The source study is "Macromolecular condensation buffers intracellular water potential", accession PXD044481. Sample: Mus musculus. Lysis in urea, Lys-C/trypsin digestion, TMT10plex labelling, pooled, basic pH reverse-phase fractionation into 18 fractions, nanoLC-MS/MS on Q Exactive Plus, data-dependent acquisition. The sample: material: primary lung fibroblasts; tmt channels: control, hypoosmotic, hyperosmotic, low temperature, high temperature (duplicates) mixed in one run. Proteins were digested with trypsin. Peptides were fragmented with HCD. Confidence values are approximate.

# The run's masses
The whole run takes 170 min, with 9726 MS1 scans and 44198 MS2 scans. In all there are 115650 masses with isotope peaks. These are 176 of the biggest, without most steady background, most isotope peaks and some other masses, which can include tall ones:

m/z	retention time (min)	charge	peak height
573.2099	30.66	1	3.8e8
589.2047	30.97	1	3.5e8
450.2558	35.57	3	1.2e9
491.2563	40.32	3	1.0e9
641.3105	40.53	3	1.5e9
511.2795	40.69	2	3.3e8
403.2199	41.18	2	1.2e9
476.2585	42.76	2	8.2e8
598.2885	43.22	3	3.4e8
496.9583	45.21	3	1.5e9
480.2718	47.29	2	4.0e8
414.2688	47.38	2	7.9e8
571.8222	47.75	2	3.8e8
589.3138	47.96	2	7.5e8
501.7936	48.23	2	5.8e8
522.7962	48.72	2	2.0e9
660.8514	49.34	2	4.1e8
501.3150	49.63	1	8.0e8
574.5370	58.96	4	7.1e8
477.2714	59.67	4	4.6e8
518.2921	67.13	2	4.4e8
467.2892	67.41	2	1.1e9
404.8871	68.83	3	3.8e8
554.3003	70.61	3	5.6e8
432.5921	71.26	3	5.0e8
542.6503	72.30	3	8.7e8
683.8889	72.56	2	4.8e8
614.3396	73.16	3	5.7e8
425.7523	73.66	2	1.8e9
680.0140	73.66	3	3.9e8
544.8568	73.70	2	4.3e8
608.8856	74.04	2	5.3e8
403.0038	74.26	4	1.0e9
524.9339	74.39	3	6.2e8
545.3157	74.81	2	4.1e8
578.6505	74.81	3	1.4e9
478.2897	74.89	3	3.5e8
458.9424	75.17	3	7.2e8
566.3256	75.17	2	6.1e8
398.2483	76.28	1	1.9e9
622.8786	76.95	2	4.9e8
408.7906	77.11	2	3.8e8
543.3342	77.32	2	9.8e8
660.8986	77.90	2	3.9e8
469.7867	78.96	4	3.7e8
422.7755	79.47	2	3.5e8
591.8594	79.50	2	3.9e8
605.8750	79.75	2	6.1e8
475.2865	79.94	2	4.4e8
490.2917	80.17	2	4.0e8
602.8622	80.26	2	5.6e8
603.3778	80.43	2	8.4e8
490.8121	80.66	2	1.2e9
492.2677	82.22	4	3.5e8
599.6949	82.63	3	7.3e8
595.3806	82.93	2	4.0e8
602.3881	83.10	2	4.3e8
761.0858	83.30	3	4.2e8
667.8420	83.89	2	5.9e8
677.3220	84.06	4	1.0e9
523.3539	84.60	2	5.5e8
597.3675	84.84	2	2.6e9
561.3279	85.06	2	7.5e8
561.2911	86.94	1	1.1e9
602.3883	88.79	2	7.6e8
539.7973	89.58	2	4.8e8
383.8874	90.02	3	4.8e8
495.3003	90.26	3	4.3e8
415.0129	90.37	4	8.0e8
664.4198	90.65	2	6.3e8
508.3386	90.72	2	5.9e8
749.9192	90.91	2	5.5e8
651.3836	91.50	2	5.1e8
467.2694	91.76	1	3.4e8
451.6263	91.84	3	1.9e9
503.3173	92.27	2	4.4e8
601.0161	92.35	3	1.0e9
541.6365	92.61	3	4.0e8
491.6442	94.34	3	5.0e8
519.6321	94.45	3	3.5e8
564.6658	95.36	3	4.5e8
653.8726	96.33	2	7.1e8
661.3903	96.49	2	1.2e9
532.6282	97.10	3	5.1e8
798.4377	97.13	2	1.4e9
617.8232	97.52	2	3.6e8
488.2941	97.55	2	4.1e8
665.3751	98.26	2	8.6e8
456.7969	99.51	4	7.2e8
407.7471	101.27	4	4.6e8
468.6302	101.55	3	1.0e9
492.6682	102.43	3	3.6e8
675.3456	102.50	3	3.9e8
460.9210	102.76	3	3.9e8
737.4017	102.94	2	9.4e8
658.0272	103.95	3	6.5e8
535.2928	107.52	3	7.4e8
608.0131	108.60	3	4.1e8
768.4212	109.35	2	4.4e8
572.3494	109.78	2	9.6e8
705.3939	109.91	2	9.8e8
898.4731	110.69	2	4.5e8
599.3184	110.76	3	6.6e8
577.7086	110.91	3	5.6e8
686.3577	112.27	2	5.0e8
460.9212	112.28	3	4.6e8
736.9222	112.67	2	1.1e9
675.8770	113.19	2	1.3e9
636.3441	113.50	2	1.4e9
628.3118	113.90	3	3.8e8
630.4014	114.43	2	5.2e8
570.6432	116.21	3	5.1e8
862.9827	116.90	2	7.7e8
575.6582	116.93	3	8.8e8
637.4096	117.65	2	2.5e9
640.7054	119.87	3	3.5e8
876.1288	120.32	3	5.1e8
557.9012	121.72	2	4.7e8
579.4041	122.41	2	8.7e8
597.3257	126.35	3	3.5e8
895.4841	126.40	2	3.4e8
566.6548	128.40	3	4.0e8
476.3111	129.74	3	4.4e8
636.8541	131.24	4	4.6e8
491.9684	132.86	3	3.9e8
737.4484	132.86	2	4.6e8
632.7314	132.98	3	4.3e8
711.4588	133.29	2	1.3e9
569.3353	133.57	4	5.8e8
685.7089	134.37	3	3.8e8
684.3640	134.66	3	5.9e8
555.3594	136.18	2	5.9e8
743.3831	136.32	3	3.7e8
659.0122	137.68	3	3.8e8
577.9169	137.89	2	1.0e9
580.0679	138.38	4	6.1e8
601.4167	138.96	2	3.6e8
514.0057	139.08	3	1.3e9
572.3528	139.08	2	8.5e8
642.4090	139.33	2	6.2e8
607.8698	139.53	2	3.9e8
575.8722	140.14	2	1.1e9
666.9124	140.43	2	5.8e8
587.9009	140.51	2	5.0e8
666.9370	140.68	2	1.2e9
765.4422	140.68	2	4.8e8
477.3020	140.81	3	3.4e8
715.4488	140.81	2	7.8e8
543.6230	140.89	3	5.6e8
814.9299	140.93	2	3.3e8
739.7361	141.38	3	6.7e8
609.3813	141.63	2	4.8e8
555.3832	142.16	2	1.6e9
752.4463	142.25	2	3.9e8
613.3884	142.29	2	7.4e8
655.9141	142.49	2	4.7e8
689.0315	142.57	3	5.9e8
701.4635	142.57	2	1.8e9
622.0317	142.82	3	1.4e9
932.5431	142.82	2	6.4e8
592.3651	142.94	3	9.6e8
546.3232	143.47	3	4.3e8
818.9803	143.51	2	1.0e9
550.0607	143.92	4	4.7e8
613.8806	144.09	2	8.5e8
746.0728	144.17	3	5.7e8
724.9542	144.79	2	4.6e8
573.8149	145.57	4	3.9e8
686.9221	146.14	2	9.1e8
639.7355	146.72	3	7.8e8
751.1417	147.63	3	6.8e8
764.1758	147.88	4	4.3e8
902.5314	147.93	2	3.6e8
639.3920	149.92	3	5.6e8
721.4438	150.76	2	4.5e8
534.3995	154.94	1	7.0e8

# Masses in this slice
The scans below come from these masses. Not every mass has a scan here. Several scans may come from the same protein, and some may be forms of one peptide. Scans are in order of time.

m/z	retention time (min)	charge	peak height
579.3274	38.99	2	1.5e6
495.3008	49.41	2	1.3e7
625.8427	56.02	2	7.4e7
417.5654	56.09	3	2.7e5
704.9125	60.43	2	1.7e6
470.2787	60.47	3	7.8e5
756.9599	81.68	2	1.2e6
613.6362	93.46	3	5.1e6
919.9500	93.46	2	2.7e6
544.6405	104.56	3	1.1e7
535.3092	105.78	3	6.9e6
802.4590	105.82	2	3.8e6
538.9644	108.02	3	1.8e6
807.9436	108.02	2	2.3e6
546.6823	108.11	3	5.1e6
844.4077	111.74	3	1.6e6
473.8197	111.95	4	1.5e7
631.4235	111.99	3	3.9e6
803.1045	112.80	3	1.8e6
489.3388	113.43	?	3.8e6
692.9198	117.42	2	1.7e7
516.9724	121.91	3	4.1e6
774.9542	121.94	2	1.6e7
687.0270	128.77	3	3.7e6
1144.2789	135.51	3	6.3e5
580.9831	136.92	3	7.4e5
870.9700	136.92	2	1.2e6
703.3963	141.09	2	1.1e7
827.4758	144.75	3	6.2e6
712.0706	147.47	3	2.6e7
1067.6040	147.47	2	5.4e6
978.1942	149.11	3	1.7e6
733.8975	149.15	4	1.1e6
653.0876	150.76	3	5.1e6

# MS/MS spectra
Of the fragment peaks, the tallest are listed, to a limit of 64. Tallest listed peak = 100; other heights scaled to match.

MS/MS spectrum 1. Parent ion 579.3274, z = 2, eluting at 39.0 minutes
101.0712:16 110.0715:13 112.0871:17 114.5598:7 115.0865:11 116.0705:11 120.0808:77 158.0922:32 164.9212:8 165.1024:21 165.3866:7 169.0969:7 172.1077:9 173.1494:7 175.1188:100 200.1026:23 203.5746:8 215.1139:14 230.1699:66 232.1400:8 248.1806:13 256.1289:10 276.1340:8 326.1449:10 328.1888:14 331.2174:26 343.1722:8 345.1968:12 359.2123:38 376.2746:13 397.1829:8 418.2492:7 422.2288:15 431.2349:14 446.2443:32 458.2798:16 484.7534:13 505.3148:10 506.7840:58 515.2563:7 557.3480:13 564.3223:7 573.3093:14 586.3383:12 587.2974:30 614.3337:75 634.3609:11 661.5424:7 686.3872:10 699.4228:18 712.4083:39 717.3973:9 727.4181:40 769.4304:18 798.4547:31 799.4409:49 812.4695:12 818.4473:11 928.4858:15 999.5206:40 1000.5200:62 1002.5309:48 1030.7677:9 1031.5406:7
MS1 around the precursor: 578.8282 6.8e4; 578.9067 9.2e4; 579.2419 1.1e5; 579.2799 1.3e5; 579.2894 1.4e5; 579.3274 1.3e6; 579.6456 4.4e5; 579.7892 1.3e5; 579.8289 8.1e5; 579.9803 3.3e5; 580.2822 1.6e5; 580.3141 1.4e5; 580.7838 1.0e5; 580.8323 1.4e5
Annotated peaks:
  175.12 y_1
  232.14 y_2
  431.23 y_4
  712.41 y_7
  799.44 y_8
  359.21 b_1
  446.24 b_2
  614.33 b_4
  727.42 b_5
  798.45 b_6
  158.09 y_1-NH3
  215.11 y_2-NH3
  343.17 y_3-NH3
  331.22 a_1
  418.25 a_2
  586.34 a_4
  699.42 a_5
  256.13 int SPA
  101.07 imm(Q)
  112.09 imm(R-NH3)
  230.17 cleaved tag
Assignment: (+229.16)-ESPAIAQGR
ID confidence: 99%
Could also be: -
Protein: Histidine--tRNA ligase, mitochondrial (Hars2, Q99KK9)

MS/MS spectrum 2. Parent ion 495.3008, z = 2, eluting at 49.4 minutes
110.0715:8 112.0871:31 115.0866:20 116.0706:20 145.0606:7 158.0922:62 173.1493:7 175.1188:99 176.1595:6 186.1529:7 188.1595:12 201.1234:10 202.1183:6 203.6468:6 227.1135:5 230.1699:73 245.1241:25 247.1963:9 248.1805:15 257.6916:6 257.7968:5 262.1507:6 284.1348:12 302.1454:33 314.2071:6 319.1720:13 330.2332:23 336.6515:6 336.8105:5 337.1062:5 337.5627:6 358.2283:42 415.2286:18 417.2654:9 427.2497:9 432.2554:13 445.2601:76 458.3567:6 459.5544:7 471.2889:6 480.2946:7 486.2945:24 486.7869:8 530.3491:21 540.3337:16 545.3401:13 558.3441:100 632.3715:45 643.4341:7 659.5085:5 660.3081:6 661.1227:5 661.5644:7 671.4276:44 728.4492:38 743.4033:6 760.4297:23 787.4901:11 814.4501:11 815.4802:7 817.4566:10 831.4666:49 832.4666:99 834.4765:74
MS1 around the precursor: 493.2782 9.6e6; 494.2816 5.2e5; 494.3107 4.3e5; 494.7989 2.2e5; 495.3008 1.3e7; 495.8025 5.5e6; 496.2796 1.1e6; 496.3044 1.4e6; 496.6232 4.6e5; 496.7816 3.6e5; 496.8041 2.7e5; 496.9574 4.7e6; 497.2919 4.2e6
Annotated peaks:
  175.12 y_1
  262.15 y_2
  319.17 y_3
  432.26 y_4
  545.34 y_5
  632.37 y_6
  358.23 b_1
  445.26 b_2
  558.34 b_3
  671.43 b_4
  728.45 b_5
  815.48 b_6
  158.09 y_1-NH3
  245.12 y_2-NH3
  302.15 y_3-NH3
  415.23 y_4-NH3
  427.25 b_2-H2O
  540.33 b_3-H2O
  330.23 a_1
  417.27 a_2
  530.35 a_3
  643.43 a_4
  787.49 a_6
  486.29 precursor-H2O^2
  486.79 precursor-NH3^2
  145.06 int GS
  201.12 int SL
  314.21 int SLL
  112.09 imm(R-NH3)
  230.17 cleaved tag
Assignment: (+229.16)-QSLLGSR
ID confidence: 99%
Could also be: -
Protein: Rho guanine nucleotide exchange factor 2 (Arhgef2, Q60875)

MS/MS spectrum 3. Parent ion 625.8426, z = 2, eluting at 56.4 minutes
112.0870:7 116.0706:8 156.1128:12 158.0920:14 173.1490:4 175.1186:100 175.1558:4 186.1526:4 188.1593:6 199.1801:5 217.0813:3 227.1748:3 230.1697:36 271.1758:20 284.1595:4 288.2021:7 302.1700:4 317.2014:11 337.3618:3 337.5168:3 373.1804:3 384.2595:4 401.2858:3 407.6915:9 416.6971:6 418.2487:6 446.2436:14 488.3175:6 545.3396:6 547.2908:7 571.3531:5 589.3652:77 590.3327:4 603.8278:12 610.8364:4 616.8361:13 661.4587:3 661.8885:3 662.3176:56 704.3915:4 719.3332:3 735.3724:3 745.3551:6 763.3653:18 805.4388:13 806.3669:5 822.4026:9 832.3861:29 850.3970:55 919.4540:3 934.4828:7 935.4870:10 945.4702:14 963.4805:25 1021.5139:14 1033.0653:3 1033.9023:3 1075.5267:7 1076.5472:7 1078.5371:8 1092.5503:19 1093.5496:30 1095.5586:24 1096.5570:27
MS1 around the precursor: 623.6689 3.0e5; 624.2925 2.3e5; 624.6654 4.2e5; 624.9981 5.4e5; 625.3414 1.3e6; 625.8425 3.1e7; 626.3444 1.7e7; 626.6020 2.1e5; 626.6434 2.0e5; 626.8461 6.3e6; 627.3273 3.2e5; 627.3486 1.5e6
Annotated peaks:
  175.12 y_1
  288.20 y_2
  401.29 y_3
  488.32 y_4
  589.37 y_5
  704.39 y_6
  805.44 y_7
  934.48 y_8
  317.20 b_1
  446.24 b_2
  547.29 b_3
  662.32 b_4
  763.37 b_5
  850.40 b_6
  963.48 b_7
  158.09 y_1-NH3
  271.18 y_2-NH3
  384.26 y_3-NH3
  571.35 y_5-H2O
  745.36 b_5-H2O
  832.39 b_6-H2O
  945.47 b_7-H2O
  418.25 a_2
  735.37 a_5
  822.40 a_6
  935.49 a_7
  616.84 precursor-H2O^2
  199.18 int LI-CO
  217.08 int TD
  227.17 int LI
  284.16 int TSL-H2O
  302.17 int TSL
  112.09 imm(R-NH3)
  230.17 cleaved tag
Assignment: (+229.16)-SETDTSLIR
ID confidence: 99%
Could also be: -
Protein: T-complex protein 1 subunit zeta (Cct6a, P80317)

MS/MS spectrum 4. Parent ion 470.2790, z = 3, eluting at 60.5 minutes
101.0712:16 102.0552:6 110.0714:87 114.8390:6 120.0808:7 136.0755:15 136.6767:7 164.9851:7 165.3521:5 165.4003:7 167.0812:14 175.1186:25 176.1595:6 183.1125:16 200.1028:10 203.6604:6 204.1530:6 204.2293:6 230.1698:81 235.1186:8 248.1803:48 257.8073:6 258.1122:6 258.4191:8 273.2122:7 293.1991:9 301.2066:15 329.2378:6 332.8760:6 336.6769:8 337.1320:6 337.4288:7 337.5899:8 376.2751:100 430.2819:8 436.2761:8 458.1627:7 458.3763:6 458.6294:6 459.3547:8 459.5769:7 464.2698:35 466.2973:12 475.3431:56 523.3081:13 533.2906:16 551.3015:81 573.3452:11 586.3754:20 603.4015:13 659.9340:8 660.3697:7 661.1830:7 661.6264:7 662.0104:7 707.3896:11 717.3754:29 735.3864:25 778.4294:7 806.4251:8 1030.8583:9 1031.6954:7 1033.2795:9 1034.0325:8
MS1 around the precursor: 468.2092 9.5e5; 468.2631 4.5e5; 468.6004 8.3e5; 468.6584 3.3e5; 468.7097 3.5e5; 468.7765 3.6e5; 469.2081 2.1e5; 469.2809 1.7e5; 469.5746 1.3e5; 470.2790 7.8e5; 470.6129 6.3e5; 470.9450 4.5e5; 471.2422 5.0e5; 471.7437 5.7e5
Annotated peaks:
  376.28 y_1
  475.34 y_2
  603.40 y_3
  301.21 b_1
  464.27 b_2
  551.30 b_3
  735.39 b_5
  806.43 b_6
  586.38 y_3-NH3
  533.29 b_3-H2O
  717.38 b_5-H2O
  273.21 a_1
  436.28 a_2
  523.31 a_3
  707.39 a_5
  778.43 a_6
  200.10 int AQ
  101.07 imm(Q)
  136.08 imm(Y)
  230.17 cleaved tag
Assignment: (+229.16)-AYSPSAQVK(+229.16)
ID confidence: 99%
Could also be: -
Protein: Ras and Rab interactor 1 (Rin1, Q921Q7)

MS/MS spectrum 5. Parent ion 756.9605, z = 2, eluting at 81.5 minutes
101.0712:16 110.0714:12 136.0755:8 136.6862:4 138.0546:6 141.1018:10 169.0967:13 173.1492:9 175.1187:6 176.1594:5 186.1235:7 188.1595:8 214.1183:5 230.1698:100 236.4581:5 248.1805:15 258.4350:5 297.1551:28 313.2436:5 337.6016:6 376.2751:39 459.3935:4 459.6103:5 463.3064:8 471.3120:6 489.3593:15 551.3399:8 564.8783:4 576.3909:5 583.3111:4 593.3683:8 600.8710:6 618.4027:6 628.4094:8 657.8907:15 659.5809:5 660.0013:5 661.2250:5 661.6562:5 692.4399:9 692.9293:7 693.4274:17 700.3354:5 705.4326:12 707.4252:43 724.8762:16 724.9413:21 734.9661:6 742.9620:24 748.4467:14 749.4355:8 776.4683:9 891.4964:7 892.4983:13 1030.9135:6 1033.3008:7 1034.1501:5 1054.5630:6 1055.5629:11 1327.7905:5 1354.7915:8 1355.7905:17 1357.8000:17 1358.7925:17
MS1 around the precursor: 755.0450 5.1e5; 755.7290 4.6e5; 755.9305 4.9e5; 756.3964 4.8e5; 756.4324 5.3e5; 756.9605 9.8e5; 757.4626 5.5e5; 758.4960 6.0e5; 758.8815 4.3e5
Annotated peaks: no assignments
Assignment: unknown

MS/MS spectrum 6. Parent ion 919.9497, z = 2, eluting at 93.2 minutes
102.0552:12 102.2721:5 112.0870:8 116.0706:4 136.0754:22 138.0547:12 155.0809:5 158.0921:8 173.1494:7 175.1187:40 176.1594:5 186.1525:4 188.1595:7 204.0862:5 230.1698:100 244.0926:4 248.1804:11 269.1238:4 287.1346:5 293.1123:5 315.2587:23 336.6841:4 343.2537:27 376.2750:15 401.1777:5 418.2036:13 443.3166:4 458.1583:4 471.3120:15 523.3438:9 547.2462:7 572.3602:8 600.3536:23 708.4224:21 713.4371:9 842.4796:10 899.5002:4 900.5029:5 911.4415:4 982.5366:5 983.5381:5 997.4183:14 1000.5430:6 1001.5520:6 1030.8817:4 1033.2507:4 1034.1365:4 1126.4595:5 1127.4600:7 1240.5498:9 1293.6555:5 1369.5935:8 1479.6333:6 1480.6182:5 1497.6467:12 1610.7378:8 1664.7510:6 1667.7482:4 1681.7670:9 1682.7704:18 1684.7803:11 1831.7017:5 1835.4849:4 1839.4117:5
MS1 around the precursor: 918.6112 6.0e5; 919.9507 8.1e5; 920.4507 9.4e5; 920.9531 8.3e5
Annotated peaks:
  175.12 y_1
  418.20 y_3
  547.25 y_4
  997.42 y_8
  1126.46 y_9
  343.25 b_1
  471.31 b_2
  600.35 b_3
  713.44 b_4
  842.48 b_5
  899.50 b_6
  1000.54 b_7
  158.09 y_1-NH3
  287.13 y_2-NH3
  401.18 y_3-NH3
  982.54 b_7-H2O
  315.26 a_1
  443.32 a_2
  572.36 a_3
  911.44 precursor-NH3^2
  244.09 int EN
  293.11 int YE
  102.06 imm(E)
  112.09 imm(R-NH3)
  136.08 imm(Y)
  230.17 cleaved tag
  900.50 b_6 M+1
  983.54 b_7-H2O M+1
  1001.55 b_7 M+1
  1127.46 y_9 M+1
Assignment: (+229.16)-LQELEGTYEENER
ID confidence: 99%
Could also be: -
Protein: Laminin subunit beta-2 (Lamb2, Q61292)

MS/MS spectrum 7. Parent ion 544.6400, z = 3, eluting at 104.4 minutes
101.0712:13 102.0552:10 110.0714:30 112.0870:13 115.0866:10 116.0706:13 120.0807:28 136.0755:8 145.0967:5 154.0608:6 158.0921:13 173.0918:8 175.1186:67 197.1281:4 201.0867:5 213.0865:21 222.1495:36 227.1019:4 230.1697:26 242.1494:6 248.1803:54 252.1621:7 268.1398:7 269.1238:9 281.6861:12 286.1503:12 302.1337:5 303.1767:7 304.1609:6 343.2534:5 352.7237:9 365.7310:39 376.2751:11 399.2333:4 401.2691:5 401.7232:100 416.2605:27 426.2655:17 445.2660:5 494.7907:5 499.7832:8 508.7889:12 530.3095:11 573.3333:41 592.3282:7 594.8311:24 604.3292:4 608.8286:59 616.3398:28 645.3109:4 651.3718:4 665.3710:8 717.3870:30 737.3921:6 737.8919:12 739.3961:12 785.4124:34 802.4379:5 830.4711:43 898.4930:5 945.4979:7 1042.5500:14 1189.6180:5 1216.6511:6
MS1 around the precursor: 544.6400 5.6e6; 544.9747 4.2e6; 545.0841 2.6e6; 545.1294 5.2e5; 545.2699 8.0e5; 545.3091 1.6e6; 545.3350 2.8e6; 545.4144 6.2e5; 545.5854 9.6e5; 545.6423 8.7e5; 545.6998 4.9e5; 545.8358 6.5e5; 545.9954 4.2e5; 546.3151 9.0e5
Annotated peaks:
  175.12 y_1
  303.18 y_2
  416.26 y_3
  616.34 y_5
  717.39 y_6
  830.47 y_7
  945.50 y_8
  1042.55 y_9
  1189.62 y_10
  222.15 b_2^2
  802.44 b_5
  401.72 b_5^2
  508.79 b_7^2
  1216.65 b_9
  608.83 b_9^2
  665.37 b_10^2
  158.09 y_1-NH3
  286.15 y_2-NH3
  399.23 y_3-NH3
  426.27 b_2-NH3
  573.33 b_3-NH3
  785.41 b_5-NH3
  898.49 b_6-NH3
  499.78 b_7-H2O^2
  145.10 int TA-CO
  173.09 int TA
  201.09 int AE
  213.09 int PD
  242.15 int LQ
  302.13 int TAE
  101.07 imm(Q)
  102.06 imm(E)
  112.09 imm(R-NH3)
  120.08 imm(F)
  230.17 cleaved tag
Assignment: (+229.16)-GRFPDLTAELQR
ID confidence: 99%
Could also be: -
Protein: DNA mismatch repair protein Msh6 (Msh6, P54276)

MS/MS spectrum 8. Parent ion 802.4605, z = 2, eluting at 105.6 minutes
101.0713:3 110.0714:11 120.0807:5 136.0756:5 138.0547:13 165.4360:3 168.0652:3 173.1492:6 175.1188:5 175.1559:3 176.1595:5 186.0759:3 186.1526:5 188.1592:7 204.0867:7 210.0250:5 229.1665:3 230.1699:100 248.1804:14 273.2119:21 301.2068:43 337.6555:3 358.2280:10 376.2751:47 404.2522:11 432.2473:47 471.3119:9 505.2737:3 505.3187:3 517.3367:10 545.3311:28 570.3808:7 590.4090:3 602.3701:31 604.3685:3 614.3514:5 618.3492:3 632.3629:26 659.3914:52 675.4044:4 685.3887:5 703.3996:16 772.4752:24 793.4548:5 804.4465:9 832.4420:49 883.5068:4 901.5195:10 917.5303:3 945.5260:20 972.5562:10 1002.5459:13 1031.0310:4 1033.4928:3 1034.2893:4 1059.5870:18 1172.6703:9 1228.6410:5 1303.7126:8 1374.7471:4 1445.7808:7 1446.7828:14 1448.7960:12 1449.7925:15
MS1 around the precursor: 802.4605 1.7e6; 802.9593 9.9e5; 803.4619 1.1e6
Annotated peaks:
  376.28 y_1
  505.32 y_2
  602.37 y_3
  659.39 y_4
  772.48 y_5
  901.52 y_6
  972.56 y_7
  1059.59 y_8
  1172.67 y_9
  1303.71 y_10
  301.21 b_1
  432.25 b_2
  545.33 b_3
  632.36 b_4
  703.40 b_5
  832.44 b_6
  945.53 b_7
  1002.55 b_8
  1228.64 b_10
  883.51 y_6-H2O
  614.35 b_4-H2O
  685.39 b_5-H2O
  273.21 a_1
  404.25 a_2
  517.34 a_3
  604.37 a_4
  675.40 a_5
  804.45 a_6
  917.53 a_7
  793.45 precursor-H2O^2
  230.17 cleaved tag
Assignment: (+229.16)-AMLSAELGPEK(+229.16)
ID confidence: 99%
Could also be: -
Protein: Ras and Rab interactor 1 (Rin1, Q921Q7)

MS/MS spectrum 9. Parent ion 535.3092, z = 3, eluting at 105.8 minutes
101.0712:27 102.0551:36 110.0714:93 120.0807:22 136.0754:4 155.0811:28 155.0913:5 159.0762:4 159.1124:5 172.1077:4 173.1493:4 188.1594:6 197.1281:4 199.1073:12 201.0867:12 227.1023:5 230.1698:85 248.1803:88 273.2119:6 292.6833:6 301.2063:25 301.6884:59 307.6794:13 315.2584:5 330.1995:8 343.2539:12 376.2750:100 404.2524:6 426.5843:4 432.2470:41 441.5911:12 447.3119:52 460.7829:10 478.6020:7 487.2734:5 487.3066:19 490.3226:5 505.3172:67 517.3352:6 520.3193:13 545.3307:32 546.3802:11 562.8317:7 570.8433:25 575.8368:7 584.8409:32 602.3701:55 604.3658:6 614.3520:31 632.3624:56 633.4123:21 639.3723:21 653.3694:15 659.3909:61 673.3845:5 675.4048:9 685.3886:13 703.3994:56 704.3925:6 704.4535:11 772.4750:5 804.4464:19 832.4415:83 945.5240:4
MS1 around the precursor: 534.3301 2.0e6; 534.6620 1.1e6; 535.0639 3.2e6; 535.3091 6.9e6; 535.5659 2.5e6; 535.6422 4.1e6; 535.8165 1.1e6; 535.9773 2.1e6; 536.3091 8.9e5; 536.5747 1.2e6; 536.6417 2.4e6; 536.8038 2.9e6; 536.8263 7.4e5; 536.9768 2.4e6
Same neutral mass as scan 8, at another charge and at about the same time. Recurring here: scan 8's b_5, b_6, b_7, y_1, y_2, y_3, y_4 and y_5.
Annotated peaks:
  376.28 y_1
  505.32 y_2
  602.37 y_3
  301.69 y_3^2
  659.39 y_4
  330.20 y_4^2
  772.48 y_5
  301.21 b_1
  432.25 b_2
  545.33 b_3
  632.36 b_4
  703.40 b_5
  832.44 b_6
  945.52 b_7
  487.31 y_2-H2O
  292.68 y_3-H2O^2
  614.35 b_4-H2O
  685.39 b_5-H2O
  273.21 a_1
  404.25 a_2
  517.34 a_3
  604.37 a_4
  675.40 a_5
  804.45 a_6
  155.08 int GP
  159.08 int SA
  199.11 int PE-CO
  201.09 int AE
  227.10 int PE
  102.06 imm(E)
  230.17 cleaved tag
Assignment: (+229.16)-AMLSAELGPEK(+229.16)
ID confidence: 99%
Could also be: -
Protein: Ras and Rab interactor 1 (Rin1, Q921Q7)

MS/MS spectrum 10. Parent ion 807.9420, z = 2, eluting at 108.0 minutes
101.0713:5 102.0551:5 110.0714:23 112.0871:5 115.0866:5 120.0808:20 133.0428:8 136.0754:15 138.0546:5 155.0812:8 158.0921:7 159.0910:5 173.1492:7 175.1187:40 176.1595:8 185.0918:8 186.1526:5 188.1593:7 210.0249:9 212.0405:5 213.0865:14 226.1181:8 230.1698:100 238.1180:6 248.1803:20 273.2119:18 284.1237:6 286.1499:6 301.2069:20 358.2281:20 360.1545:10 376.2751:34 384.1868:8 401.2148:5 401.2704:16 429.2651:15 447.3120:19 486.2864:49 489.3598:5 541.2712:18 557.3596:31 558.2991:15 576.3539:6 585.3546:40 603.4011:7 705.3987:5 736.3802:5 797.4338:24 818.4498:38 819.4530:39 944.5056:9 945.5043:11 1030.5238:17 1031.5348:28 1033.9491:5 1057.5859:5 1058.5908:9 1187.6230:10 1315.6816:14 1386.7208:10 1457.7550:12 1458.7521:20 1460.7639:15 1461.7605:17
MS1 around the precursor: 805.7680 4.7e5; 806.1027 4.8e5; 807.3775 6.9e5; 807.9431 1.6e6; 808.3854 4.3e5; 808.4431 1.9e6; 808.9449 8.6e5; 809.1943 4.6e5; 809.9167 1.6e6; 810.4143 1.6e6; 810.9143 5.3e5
Annotated peaks:
  175.12 y_1
  558.30 y_5
  818.45 y_7
  1030.52 y_9
  301.21 b_1
  358.23 b_2
  429.27 b_3
  486.29 b_4
  585.35 b_5
  797.43 b_7
  944.51 b_8
  1057.59 b_9
  158.09 y_1-NH3
  286.15 y_2-NH3
  541.27 y_5-NH3
  401.21 y_7-NH3^2
  273.21 a_1
  401.27 a_3
  557.36 a_5
  360.15 int PDF
  384.19 int PSAQ
  101.07 imm(Q)
  112.09 imm(R-NH3)
  120.08 imm(F)
  230.17 cleaved tag
  819.45 y_7 M+1
Assignment: (+229.16)-AGAGVPDFLPSAQR
ID confidence: 99%
Could also be: -
Protein: Zinc finger CCCH domain-containing protein 4 (Zc3h4, Q6ZPZ3)

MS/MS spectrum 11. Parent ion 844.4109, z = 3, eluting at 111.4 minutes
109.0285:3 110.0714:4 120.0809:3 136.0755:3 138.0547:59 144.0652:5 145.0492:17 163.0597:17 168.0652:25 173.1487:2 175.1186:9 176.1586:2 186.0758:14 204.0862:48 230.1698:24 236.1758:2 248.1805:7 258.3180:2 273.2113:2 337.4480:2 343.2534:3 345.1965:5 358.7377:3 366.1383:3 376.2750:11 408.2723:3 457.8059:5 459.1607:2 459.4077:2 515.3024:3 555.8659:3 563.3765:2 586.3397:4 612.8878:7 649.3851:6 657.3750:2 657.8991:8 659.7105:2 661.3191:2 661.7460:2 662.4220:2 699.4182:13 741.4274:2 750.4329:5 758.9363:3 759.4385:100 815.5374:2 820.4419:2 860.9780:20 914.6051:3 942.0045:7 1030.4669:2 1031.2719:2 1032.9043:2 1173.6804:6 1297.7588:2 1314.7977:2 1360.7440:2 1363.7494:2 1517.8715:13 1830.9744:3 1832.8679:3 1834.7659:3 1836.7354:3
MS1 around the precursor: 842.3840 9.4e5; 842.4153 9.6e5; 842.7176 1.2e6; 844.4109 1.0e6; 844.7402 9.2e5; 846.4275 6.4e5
Annotated peaks:
  175.12 y_1
  345.20 b_1
  515.30 b_3
  586.34 b_4
  699.42 b_5
  138.05 HexNAc fragment
  144.07 HexNAc fragment
  168.07 HexNAc-2H2O
  186.08 HexNAc-H2O
  204.09 HexNAc
  366.14 HexHexNAc
  657.90 Y0^2
  759.44 Y1^2
  860.98 Y2^2
  942.00 Y3^2
  1314.80 Y0
  1517.87 Y1
  230.17 cleaved tag
Assignment: (+229.16)-DGLALN(+1216.42)LTLR
ID confidence: 90%
Could also be: -
Protein: Laminin subunit beta-2 (Lamb2, Q61292)

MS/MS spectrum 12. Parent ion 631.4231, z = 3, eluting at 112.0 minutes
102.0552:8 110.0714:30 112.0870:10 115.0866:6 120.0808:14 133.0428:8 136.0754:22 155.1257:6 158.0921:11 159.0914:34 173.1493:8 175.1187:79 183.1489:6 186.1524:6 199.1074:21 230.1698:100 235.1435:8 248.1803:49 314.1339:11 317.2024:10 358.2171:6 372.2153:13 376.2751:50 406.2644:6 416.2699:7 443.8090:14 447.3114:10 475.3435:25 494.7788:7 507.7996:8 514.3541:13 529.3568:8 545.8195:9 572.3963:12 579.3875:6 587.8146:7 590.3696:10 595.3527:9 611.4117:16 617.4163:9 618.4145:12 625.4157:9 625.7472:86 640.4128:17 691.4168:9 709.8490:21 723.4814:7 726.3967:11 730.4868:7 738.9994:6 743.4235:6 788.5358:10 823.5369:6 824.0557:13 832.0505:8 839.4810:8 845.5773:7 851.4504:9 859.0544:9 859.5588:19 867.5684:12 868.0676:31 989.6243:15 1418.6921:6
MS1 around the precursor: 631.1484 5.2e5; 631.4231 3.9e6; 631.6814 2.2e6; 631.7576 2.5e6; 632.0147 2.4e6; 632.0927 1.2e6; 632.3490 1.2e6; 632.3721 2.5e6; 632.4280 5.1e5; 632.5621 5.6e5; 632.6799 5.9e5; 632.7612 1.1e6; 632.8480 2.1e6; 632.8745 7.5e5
Annotated peaks:
  175.12 y_1
  640.41 y_6
  739.00 y_11^2
  317.20 b_1
  416.27 b_2
  529.36 b_3
  443.81 b_4^2
  788.54 b_10^2
  824.06 b_11^2
  158.09 y_1-NH3
  989.62 y_9-NH3
  730.49 y_11-NH3^2
  618.41 b_7-NH3^2
  723.48 b_9-NH3^2
  625.42 precursor-H2O^3
  625.75 precursor-NH3^3
  112.09 imm(R-NH3)
  230.17 cleaved tag
Assignment: (+229.16)-SVLK(+229.16)PLRPILAAR
ID confidence: 99%
Could also be: -
Protein: Ras and Rab interactor 1 (Rin1, Q921Q7)
Probably mixed in: (+229.16)-DRLELWC(+57.02)TDVK(+229.16) (3+, m/z 631.68): y_1 376.28, y_2 475.34, y_3 590.37, y_4 691.42, b_4 743.42, y_5 851.45, b_9 1418.69

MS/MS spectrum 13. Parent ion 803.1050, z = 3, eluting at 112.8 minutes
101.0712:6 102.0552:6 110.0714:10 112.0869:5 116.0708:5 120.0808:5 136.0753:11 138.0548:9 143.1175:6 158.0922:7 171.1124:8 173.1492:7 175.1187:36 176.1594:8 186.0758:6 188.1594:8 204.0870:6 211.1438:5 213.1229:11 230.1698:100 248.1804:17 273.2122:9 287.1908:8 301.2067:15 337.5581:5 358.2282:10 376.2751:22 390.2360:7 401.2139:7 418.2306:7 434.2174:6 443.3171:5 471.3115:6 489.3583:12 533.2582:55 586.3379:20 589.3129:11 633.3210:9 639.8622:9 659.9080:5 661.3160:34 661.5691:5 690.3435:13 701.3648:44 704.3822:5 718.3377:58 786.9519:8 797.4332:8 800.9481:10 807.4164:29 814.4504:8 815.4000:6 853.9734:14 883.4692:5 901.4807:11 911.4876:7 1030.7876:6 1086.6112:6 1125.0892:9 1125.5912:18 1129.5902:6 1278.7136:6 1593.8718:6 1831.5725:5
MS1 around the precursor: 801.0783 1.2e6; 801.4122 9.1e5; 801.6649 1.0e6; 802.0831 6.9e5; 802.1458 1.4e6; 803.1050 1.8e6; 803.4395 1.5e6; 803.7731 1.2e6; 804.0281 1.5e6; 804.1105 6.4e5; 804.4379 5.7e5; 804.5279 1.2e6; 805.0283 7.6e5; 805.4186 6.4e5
Annotated peaks:
  175.12 y_1
  434.22 y_3
  807.42 y_6
  1278.71 y_8
  639.86 y_8^2
  704.38 y_9^2
  1593.87 y_11
  797.43 y_11^2
  853.97 y_12^2
  911.49 y_13^2
  301.21 b_1
  358.23 b_2
  471.31 b_3
  586.34 b_4
  701.36 b_5
  814.45 b_6
  901.48 b_7
  1129.59 b_9
  800.95 b_11^2
  158.09 y_1-NH3
  883.47 b_7-H2O
  273.21 a_1
  443.32 a_3
  101.07 imm(Q)
  102.06 imm(E)
  112.09 imm(R-NH3)
  136.08 imm(Y)
  230.17 cleaved tag
Assignment: (+229.16)-AGIDDISVENK(+229.16)PLYQMR
ID confidence: 99%
Could also be: -
Protein: Tetratricopeptide repeat protein 7A (Ttc7a, Q8BGB2)

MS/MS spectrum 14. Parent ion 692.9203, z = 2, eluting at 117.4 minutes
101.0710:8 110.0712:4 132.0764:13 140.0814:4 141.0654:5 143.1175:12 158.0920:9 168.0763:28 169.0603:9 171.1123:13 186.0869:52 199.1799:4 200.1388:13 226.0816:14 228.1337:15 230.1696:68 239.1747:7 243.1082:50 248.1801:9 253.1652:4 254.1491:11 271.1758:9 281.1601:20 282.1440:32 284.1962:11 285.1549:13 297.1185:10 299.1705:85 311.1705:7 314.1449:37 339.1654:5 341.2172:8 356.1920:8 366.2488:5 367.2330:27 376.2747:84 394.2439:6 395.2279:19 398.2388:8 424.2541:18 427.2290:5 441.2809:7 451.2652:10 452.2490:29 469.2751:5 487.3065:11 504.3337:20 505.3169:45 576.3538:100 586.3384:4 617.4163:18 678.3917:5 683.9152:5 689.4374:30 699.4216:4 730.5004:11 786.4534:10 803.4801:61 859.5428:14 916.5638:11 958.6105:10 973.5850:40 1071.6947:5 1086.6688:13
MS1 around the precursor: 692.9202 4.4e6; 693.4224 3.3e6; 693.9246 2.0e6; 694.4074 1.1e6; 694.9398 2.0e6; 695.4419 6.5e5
Annotated peaks:
  376.27 y_1
  504.33 y_2
  617.42 y_3
  730.50 y_4
  859.54 y_5
  958.61 y_6
  1071.69 y_7
  243.11 b_2
  314.14 b_3
  427.23 b_4
  487.31 y_2-NH3
  226.08 b_2-NH3
  297.12 b_3-NH3
  683.92 precursor-H2O^2
  284.20 int ALV
  101.07 imm(Q)
  230.17 cleaved tag
Assignment: NQALVELLQK(+229.16)
ID confidence: 99%
Could also be: -
Protein: Rho guanine nucleotide exchange factor 2 (Arhgef2, Q60875)

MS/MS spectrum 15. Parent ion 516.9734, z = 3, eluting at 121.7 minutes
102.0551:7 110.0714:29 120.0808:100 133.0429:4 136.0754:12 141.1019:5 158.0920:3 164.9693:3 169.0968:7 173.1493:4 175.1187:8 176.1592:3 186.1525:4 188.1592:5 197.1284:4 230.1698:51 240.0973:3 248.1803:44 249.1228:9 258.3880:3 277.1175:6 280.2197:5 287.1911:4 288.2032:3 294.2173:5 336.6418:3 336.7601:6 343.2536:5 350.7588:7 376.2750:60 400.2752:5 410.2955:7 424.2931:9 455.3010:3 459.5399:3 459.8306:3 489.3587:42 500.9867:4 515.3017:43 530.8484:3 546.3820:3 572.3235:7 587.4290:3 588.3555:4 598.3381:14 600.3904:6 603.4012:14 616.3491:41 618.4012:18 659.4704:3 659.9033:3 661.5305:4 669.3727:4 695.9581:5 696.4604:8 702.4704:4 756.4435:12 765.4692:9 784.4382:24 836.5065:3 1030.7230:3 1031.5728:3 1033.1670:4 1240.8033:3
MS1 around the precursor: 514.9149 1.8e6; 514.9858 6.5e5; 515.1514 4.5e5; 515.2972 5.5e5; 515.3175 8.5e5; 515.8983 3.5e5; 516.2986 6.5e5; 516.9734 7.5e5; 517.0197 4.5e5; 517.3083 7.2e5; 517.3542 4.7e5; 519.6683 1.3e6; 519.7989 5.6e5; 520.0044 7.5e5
Annotated peaks:
  376.28 y_1
  489.36 y_2
  618.40 y_3
  765.47 y_4
  836.51 y_5
  287.19 b_1
  400.28 b_2
  515.30 b_3
  616.35 b_4
  784.44 b_6
  600.39 y_3-H2O
  598.34 b_4-H2O
  588.36 a_4
  756.44 a_6
  141.10 int PA-CO
  169.10 int PA
  249.12 int FE-CO
  277.12 int FE
  102.06 imm(E)
  120.08 imm(F)
  230.17 cleaved tag
Assignment: (+229.16)-GLDTPAFELK(+229.16)
ID confidence: 99%
Could also be: -
Protein: Histidine--tRNA ligase, mitochondrial (Hars2, Q99KK9)

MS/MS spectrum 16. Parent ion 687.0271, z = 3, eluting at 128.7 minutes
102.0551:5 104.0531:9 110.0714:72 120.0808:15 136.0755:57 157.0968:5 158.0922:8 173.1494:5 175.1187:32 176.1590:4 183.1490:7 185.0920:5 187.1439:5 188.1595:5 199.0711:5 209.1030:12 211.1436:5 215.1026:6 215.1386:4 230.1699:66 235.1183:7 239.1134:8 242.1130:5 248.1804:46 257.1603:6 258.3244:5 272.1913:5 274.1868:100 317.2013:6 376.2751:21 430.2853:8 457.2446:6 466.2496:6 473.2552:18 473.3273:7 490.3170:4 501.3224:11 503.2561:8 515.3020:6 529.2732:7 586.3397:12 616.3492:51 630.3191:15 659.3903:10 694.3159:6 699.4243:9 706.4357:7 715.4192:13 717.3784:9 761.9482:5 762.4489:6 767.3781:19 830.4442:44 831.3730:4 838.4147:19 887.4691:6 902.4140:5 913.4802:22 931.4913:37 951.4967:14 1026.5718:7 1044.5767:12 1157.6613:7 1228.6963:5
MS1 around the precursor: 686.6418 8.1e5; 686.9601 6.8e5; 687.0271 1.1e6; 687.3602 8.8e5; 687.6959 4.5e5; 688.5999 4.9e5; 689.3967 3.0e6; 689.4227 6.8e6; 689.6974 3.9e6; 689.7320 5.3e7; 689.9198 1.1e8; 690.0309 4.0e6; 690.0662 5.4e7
Annotated peaks:
  175.12 y_1
  274.19 y_2
  694.32 y_6
  831.37 y_7
  902.41 y_8
  317.20 b_1
  430.29 b_2
  501.32 b_3
  616.35 b_4
  715.42 b_5
  830.44 b_6
  931.49 b_7
  1044.58 b_8
  1157.66 b_9
  1228.70 b_10
  158.09 y_1-NH3
  257.16 y_2-NH3
  529.27 y_5-CH4SO
  630.32 y_6-CH4SO
  767.38 y_7-CH4SO
  838.41 y_8-CH4SO
  951.50 y_9-CH4SO
  913.48 b_7-H2O
  1026.57 b_8-H2O
  473.33 a_3
  187.14 int TI-CO
  209.10 int AH
  215.10 int DV
  215.14 int TI
  239.11 int HT
  104.05 imm(M)
  110.07 imm(H)
  230.17 cleaved tag
Assignment: (+229.16)-SLADVDTILAHTM(+15.99)GDVR
ID confidence: 99%
Could also be: -
Protein: Laminin subunit beta-2 (Lamb2, Q61292)

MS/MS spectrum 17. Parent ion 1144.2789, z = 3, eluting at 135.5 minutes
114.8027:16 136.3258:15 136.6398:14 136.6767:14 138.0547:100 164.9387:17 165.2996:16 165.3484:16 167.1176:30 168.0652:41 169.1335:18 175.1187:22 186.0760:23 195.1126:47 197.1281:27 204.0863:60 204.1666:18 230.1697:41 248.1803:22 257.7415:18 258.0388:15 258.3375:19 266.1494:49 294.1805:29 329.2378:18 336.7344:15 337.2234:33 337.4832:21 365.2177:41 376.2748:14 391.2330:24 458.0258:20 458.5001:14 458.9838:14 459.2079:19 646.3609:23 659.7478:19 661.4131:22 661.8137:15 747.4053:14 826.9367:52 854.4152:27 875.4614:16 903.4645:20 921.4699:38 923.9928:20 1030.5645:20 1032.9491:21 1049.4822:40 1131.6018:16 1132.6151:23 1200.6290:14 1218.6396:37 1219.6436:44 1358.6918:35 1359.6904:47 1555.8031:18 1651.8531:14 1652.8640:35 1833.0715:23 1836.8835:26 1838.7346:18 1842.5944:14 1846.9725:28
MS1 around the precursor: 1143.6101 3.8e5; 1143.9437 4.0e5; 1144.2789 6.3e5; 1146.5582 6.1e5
Annotated peaks:
  175.12 y_1
  1049.48 y_10
  1358.69 y_13
  1651.85 y_16
  329.24 b_1
  646.36 b_4
  747.41 b_5
  921.47 b_7
  1131.60 b_9
  1218.64 b_10
  903.46 b_7-H2O
  1200.63 b_10-H2O
  230.17 cleaved tag
  1132.62 b_9 M+1
  1219.64 b_10 M+1
  1359.69 y_13 M+1
  1652.86 y_16 M+1
Assignment: (+229.16)-VSTETSSPLSPPAVPPPPVPVLPGTSSSQTER picked at isotope +3
ID confidence: 90%
Could also be: -
Protein: Ras and Rab interactor 1 (Rin1, Q921Q7)

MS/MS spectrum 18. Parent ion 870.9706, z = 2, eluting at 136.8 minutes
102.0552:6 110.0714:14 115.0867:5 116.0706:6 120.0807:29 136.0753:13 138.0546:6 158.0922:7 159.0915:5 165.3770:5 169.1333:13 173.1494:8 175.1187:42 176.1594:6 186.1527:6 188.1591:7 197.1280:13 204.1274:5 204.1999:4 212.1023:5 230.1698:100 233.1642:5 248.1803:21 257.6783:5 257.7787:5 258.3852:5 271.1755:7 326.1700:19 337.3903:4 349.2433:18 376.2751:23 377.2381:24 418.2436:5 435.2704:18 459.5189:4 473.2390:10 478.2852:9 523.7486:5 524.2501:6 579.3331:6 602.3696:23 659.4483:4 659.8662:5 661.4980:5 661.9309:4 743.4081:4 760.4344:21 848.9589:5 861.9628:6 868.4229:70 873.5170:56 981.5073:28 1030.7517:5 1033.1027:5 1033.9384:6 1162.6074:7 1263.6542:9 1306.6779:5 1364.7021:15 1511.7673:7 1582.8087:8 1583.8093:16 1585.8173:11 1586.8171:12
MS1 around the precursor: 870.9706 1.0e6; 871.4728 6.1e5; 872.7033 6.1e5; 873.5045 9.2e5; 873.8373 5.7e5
Annotated peaks:
  175.12 y_1
  435.27 y_3
  760.43 y_6
  873.52 y_7
  1162.61 y_10
  1263.65 y_11
  1364.70 y_12
  377.24 b_1
  478.29 b_2
  579.33 b_3
  868.42 b_6
  981.51 b_7
  1306.68 b_10
  158.09 y_1-NH3
  271.18 y_2-NH3
  418.24 y_3-NH3
  743.41 y_6-NH3
  349.24 a_1
  861.96 precursor-H2O^2
  169.13 int PV-CO
  197.13 int PV
  326.17 int DIP
  473.24 int PVEF
  102.06 imm(E)
  120.08 imm(F)
  230.17 cleaved tag
Assignment: (+229.16)-FTTSSDIPVEFIR
ID confidence: 99%
Could also be: -
Protein: Protein C3orf33 homolog (Q8BN57)

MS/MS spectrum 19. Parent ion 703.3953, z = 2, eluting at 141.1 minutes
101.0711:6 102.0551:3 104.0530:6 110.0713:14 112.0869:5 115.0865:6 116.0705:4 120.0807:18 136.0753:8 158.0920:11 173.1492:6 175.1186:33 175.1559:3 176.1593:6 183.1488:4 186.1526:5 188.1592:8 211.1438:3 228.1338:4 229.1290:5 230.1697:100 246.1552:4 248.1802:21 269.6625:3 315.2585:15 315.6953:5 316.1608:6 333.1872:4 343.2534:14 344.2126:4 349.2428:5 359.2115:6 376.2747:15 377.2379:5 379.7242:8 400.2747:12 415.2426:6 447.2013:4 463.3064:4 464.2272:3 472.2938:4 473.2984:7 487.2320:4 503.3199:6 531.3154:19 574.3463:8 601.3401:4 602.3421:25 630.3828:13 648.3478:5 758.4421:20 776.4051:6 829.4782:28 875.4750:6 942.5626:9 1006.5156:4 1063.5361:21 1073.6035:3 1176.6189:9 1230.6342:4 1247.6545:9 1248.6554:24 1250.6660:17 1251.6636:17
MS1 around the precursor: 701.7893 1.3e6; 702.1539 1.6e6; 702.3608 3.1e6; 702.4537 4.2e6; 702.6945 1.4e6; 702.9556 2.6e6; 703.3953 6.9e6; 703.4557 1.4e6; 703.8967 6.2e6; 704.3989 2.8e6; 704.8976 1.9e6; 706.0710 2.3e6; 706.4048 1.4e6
Annotated peaks:
  175.12 y_1
  246.16 y_2
  333.19 y_3
  464.23 y_4
  648.35 y_6
  776.41 y_7
  875.48 y_8
  1006.52 y_9
  1063.54 y_10
  343.25 b_1
  400.27 b_2
  531.32 b_3
  630.38 b_4
  758.44 b_5
  829.48 b_6
  942.56 b_7
  1073.60 b_8
  158.09 y_1-NH3
  229.13 y_2-NH3
  316.16 y_3-NH3
  447.20 y_4-NH3
  315.26 a_1
  503.32 a_3
  101.07 imm(Q)
  104.05 imm(M)
  112.09 imm(R-NH3)
  230.17 cleaved tag
Assignment: (+229.16)-LGMVQAIMSAR
ID confidence: 99%
Could also be: -
Protein: Laminin subunit beta-2 (Lamb2, Q61292)

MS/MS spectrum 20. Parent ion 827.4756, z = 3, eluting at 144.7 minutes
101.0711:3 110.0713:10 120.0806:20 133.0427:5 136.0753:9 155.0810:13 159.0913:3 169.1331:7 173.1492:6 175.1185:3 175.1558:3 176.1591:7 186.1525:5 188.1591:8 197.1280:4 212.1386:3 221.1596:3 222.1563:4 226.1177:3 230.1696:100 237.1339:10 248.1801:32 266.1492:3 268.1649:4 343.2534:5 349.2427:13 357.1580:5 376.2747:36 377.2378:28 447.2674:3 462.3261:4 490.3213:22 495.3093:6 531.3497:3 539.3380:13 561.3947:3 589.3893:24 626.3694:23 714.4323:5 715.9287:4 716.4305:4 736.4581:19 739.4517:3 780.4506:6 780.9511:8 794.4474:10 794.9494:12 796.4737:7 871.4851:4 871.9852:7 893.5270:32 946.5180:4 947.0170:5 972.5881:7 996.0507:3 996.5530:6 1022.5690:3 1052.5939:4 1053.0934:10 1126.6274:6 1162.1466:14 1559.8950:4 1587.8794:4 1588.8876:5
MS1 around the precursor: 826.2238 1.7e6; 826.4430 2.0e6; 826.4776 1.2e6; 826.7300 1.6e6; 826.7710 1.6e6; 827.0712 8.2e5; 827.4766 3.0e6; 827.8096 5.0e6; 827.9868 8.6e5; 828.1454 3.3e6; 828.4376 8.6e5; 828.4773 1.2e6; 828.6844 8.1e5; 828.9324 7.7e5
Annotated peaks:
  376.27 y_1
  539.34 y_2
  626.37 y_3
  739.45 y_4
  796.47 y_5
  893.53 y_6
  447.27 y_6^2
  1022.57 y_7
  946.52 y_14^2
  996.05 y_15^2
  1052.59 y_16^2
  377.24 b_1
  490.32 b_2
  589.39 b_3
  736.46 b_4
  495.31 b_6^2
  1587.88 b_11
  794.45 b_11^2
  871.49 b_13^2
  972.59 b_6-NH3
  349.24 a_1
  462.33 a_2
  561.39 a_3
  1559.90 a_11
  155.08 int PG
  169.13 int PV-CO
  197.13 int PV
  268.16 int PGI
  357.16 int PVC(+57.02)
  120.08 imm(F)
  133.04 imm(C(cam))
  136.08 imm(Y)
  230.17 cleaved tag
  794.95 b_11^2 M+1
  871.99 b_13^2 M+1
  947.02 y_14^2 M+1
  996.55 y_15^2 M+1
  1588.89 b_11 M+1
Assignment: (+229.16)-FLVFPRPVC(+57.02)LEPGISYK(+229.16)
ID confidence: 99%
Could also be: -
Protein: Laminin subunit beta-2 (Lamb2, Q61292)

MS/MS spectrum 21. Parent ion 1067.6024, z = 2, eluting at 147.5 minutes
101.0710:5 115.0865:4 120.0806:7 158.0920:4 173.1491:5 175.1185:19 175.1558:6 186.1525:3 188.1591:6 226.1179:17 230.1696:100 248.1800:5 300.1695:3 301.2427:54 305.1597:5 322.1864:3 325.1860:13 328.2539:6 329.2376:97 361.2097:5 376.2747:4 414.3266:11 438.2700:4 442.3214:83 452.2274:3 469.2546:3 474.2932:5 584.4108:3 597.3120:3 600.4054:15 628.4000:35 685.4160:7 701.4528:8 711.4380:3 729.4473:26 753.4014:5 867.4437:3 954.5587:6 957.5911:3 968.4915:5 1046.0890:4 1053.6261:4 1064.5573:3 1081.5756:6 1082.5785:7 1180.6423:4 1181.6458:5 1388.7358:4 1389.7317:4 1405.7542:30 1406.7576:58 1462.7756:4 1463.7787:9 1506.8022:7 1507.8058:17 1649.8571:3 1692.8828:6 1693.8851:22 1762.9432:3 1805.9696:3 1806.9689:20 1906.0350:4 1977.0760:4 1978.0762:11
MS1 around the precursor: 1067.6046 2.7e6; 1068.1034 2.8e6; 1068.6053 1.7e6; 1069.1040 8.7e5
Annotated peaks:
  175.12 y_1
  322.19 y_2
  469.25 y_3
  597.31 y_4
  753.40 y_6
  867.44 y_7
  968.49 y_8
  1081.58 y_9
  1180.64 y_10
  1405.75 y_12
  1506.80 y_13
  1692.88 y_14
  1805.97 y_15
  329.24 b_1
  442.32 b_2
  628.40 b_3
  729.45 b_4
  954.56 b_6
  1053.63 b_7
  158.09 y_1-NH3
  305.16 y_2-NH3
  452.23 y_3-NH3
  1064.56 y_9-NH3
  1388.74 y_12-NH3
  711.44 b_4-H2O
  301.24 a_1
  414.33 a_2
  600.41 a_3
  701.45 a_4
  226.12 int PQ
  300.17 int LW
  325.19 int PQV
  438.27 int PQVL
  101.07 imm(Q)
  120.08 imm(F)
  230.17 cleaved tag
  1082.58 y_9 M+1
  1181.65 y_10 M+1
  1389.73 y_12-NH3 M+1
Assignment: (+229.16)-VLWTPQVLTNGVQFFR
ID confidence: 99%
Could also be: -
Protein: Galactose mutarotase (Galm, Q8K157)

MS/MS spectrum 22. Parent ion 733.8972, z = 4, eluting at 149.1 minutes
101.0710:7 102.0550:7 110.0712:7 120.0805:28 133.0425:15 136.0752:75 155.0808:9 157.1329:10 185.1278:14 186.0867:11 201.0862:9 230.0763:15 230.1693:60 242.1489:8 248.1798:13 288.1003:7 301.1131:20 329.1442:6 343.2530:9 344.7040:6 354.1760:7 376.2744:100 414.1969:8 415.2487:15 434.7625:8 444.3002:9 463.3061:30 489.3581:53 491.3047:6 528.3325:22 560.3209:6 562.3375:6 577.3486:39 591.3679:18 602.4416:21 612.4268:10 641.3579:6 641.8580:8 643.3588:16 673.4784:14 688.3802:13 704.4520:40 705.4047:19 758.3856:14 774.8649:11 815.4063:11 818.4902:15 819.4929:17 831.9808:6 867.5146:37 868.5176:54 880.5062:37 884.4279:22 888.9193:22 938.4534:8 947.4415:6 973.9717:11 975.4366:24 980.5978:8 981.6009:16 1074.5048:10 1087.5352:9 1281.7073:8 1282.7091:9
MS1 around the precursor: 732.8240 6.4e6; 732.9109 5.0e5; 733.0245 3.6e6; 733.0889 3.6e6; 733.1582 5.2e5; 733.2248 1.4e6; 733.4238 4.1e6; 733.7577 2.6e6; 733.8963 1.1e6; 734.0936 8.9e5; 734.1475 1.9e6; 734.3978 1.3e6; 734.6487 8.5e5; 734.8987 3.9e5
Annotated peaks:
  376.27 y_1
  489.36 y_2
  602.44 y_3
  673.48 y_4
  831.98 y_15^2
  880.51 y_16^2
  415.25 b_2
  528.33 b_3
  643.36 b_4
  758.39 b_5
  815.41 b_6
  975.44 b_7
  1074.50 b_8
  947.44 a_7
  186.09 int GAG
  354.18 int PGAGA
  102.06 imm(E)
  133.04 imm(C(cam))
  230.17 cleaved tag
Assignment: (+229.16)-NAIDDGC(+57.02)VVPGAGAVEVALAEALIK(+229.16) and a sodium ion in place of a proton (+21.982 Da), position not fixed by the fragments
ID confidence: 90%
Could also be: -
Protein: T-complex protein 1 subunit zeta (Cct6a, P80317)

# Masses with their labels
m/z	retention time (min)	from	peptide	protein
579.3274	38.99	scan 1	(+229.16)-ESPAIAQGR	Hars2
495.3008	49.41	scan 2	(+229.16)-QSLLGSR	Arhgef2
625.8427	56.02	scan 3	(+229.16)-SETDTSLIR	Cct6a
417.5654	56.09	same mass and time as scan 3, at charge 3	(+229.16)-SETDTSLIR	Cct6a
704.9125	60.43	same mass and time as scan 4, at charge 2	(+229.16)-AYSPSAQVK(+229.16)	Rin1
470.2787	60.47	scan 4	(+229.16)-AYSPSAQVK(+229.16)	Rin1
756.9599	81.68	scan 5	unassigned	-
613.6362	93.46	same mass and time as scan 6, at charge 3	(+229.16)-LQELEGTYEENER	Lamb2
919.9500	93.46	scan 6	(+229.16)-LQELEGTYEENER	Lamb2
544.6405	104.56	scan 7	(+229.16)-GRFPDLTAELQR	Msh6
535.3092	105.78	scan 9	(+229.16)-AMLSAELGPEK(+229.16)	Rin1
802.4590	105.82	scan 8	(+229.16)-AMLSAELGPEK(+229.16)	Rin1
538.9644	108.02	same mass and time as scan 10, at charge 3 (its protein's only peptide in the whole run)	(+229.16)-AGAGVPDFLPSAQR	Zc3h4 (rests on one peptide)
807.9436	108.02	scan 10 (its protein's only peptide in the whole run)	(+229.16)-AGAGVPDFLPSAQR	Zc3h4 (rests on one peptide)
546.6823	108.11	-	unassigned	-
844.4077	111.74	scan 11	(+229.16)-DGLALN(+1216.42)LTLR	Lamb2
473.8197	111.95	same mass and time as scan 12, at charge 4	(+229.16)-SVLK(+229.16)PLRPILAAR	Rin1
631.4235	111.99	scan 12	(+229.16)-SVLK(+229.16)PLRPILAAR	Rin1
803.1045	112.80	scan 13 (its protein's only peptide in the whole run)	(+229.16)-AGIDDISVENK(+229.16)PLYQMR	Ttc7a (rests on one peptide)
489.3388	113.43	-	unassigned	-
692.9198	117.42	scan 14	NQALVELLQK(+229.16)	Arhgef2
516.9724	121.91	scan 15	(+229.16)-GLDTPAFELK(+229.16)	Hars2
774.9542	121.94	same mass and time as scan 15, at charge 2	(+229.16)-GLDTPAFELK(+229.16)	Hars2
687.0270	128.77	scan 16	(+229.16)-SLADVDTILAHTM(+15.99)GDVR	Lamb2
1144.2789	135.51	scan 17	(+229.16)-VSTETSSPLSPPAVPPPPVPVLPGTSSSQTER picked at isotope +3	Rin1
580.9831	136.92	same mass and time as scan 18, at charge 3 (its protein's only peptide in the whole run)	(+229.16)-FTTSSDIPVEFIR	Protein C3orf33 homolog (Q8BN57) (rests on one peptide)
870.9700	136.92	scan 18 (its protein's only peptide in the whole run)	(+229.16)-FTTSSDIPVEFIR	Protein C3orf33 homolog (Q8BN57) (rests on one peptide)
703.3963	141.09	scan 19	(+229.16)-LGMVQAIMSAR	Lamb2
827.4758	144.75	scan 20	(+229.16)-FLVFPRPVC(+57.02)LEPGISYK(+229.16)	Lamb2
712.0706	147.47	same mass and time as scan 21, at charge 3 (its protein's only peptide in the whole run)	(+229.16)-VLWTPQVLTNGVQFFR	Galm (rests on one peptide)
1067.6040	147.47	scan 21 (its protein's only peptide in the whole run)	(+229.16)-VLWTPQVLTNGVQFFR	Galm (rests on one peptide)
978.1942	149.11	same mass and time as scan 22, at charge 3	(+229.16)-NAIDDGC(+57.02)VVPGAGAVEVALAEALIK(+229.16) with a sodium ion in place of a proton (+21.982 Da); the site is not settled	Cct6a
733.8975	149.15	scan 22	(+229.16)-NAIDDGC(+57.02)VVPGAGAVEVALAEALIK(+229.16) with a sodium ion in place of a proton (+21.982 Da) (unlocalised)	Cct6a
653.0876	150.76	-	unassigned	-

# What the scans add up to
- Scans 1 and 15: 2 peptides of Histidine--tRNA ligase, mitochondrial (Hars2, Q99KK9). These scans cover residues 91-100 and 159-167 of its 505 residues.
- Scans 2 and 14: 2 peptides of Rho guanine nucleotide exchange factor 2 (Arhgef2, Q60875). These scans cover residues 132-138 and 602-611 of its 985 residues.
- Scans 3 and 22: 2 peptides of T-complex protein 1 subunit zeta (Cct6a, P80317). These scans cover residues 200-208 and 400-424 of its 531 residues.
- Scans 4, 8, 9, 12 and 17: 4 peptides of Ras and Rab interactor 1 (Rin1, Q921Q7). These scans cover residues 237-268, 400-410, 428-440 and 494-502 of its 763 residues.
- Scans 6, 11, 16, 19 and 20: 5 peptides of Laminin subunit beta-2 (Lamb2, Q61292). These scans cover residues 677-693, 1239-1249, 1304-1313, 1566-1582 and 1753-1765 of its 1799 residues.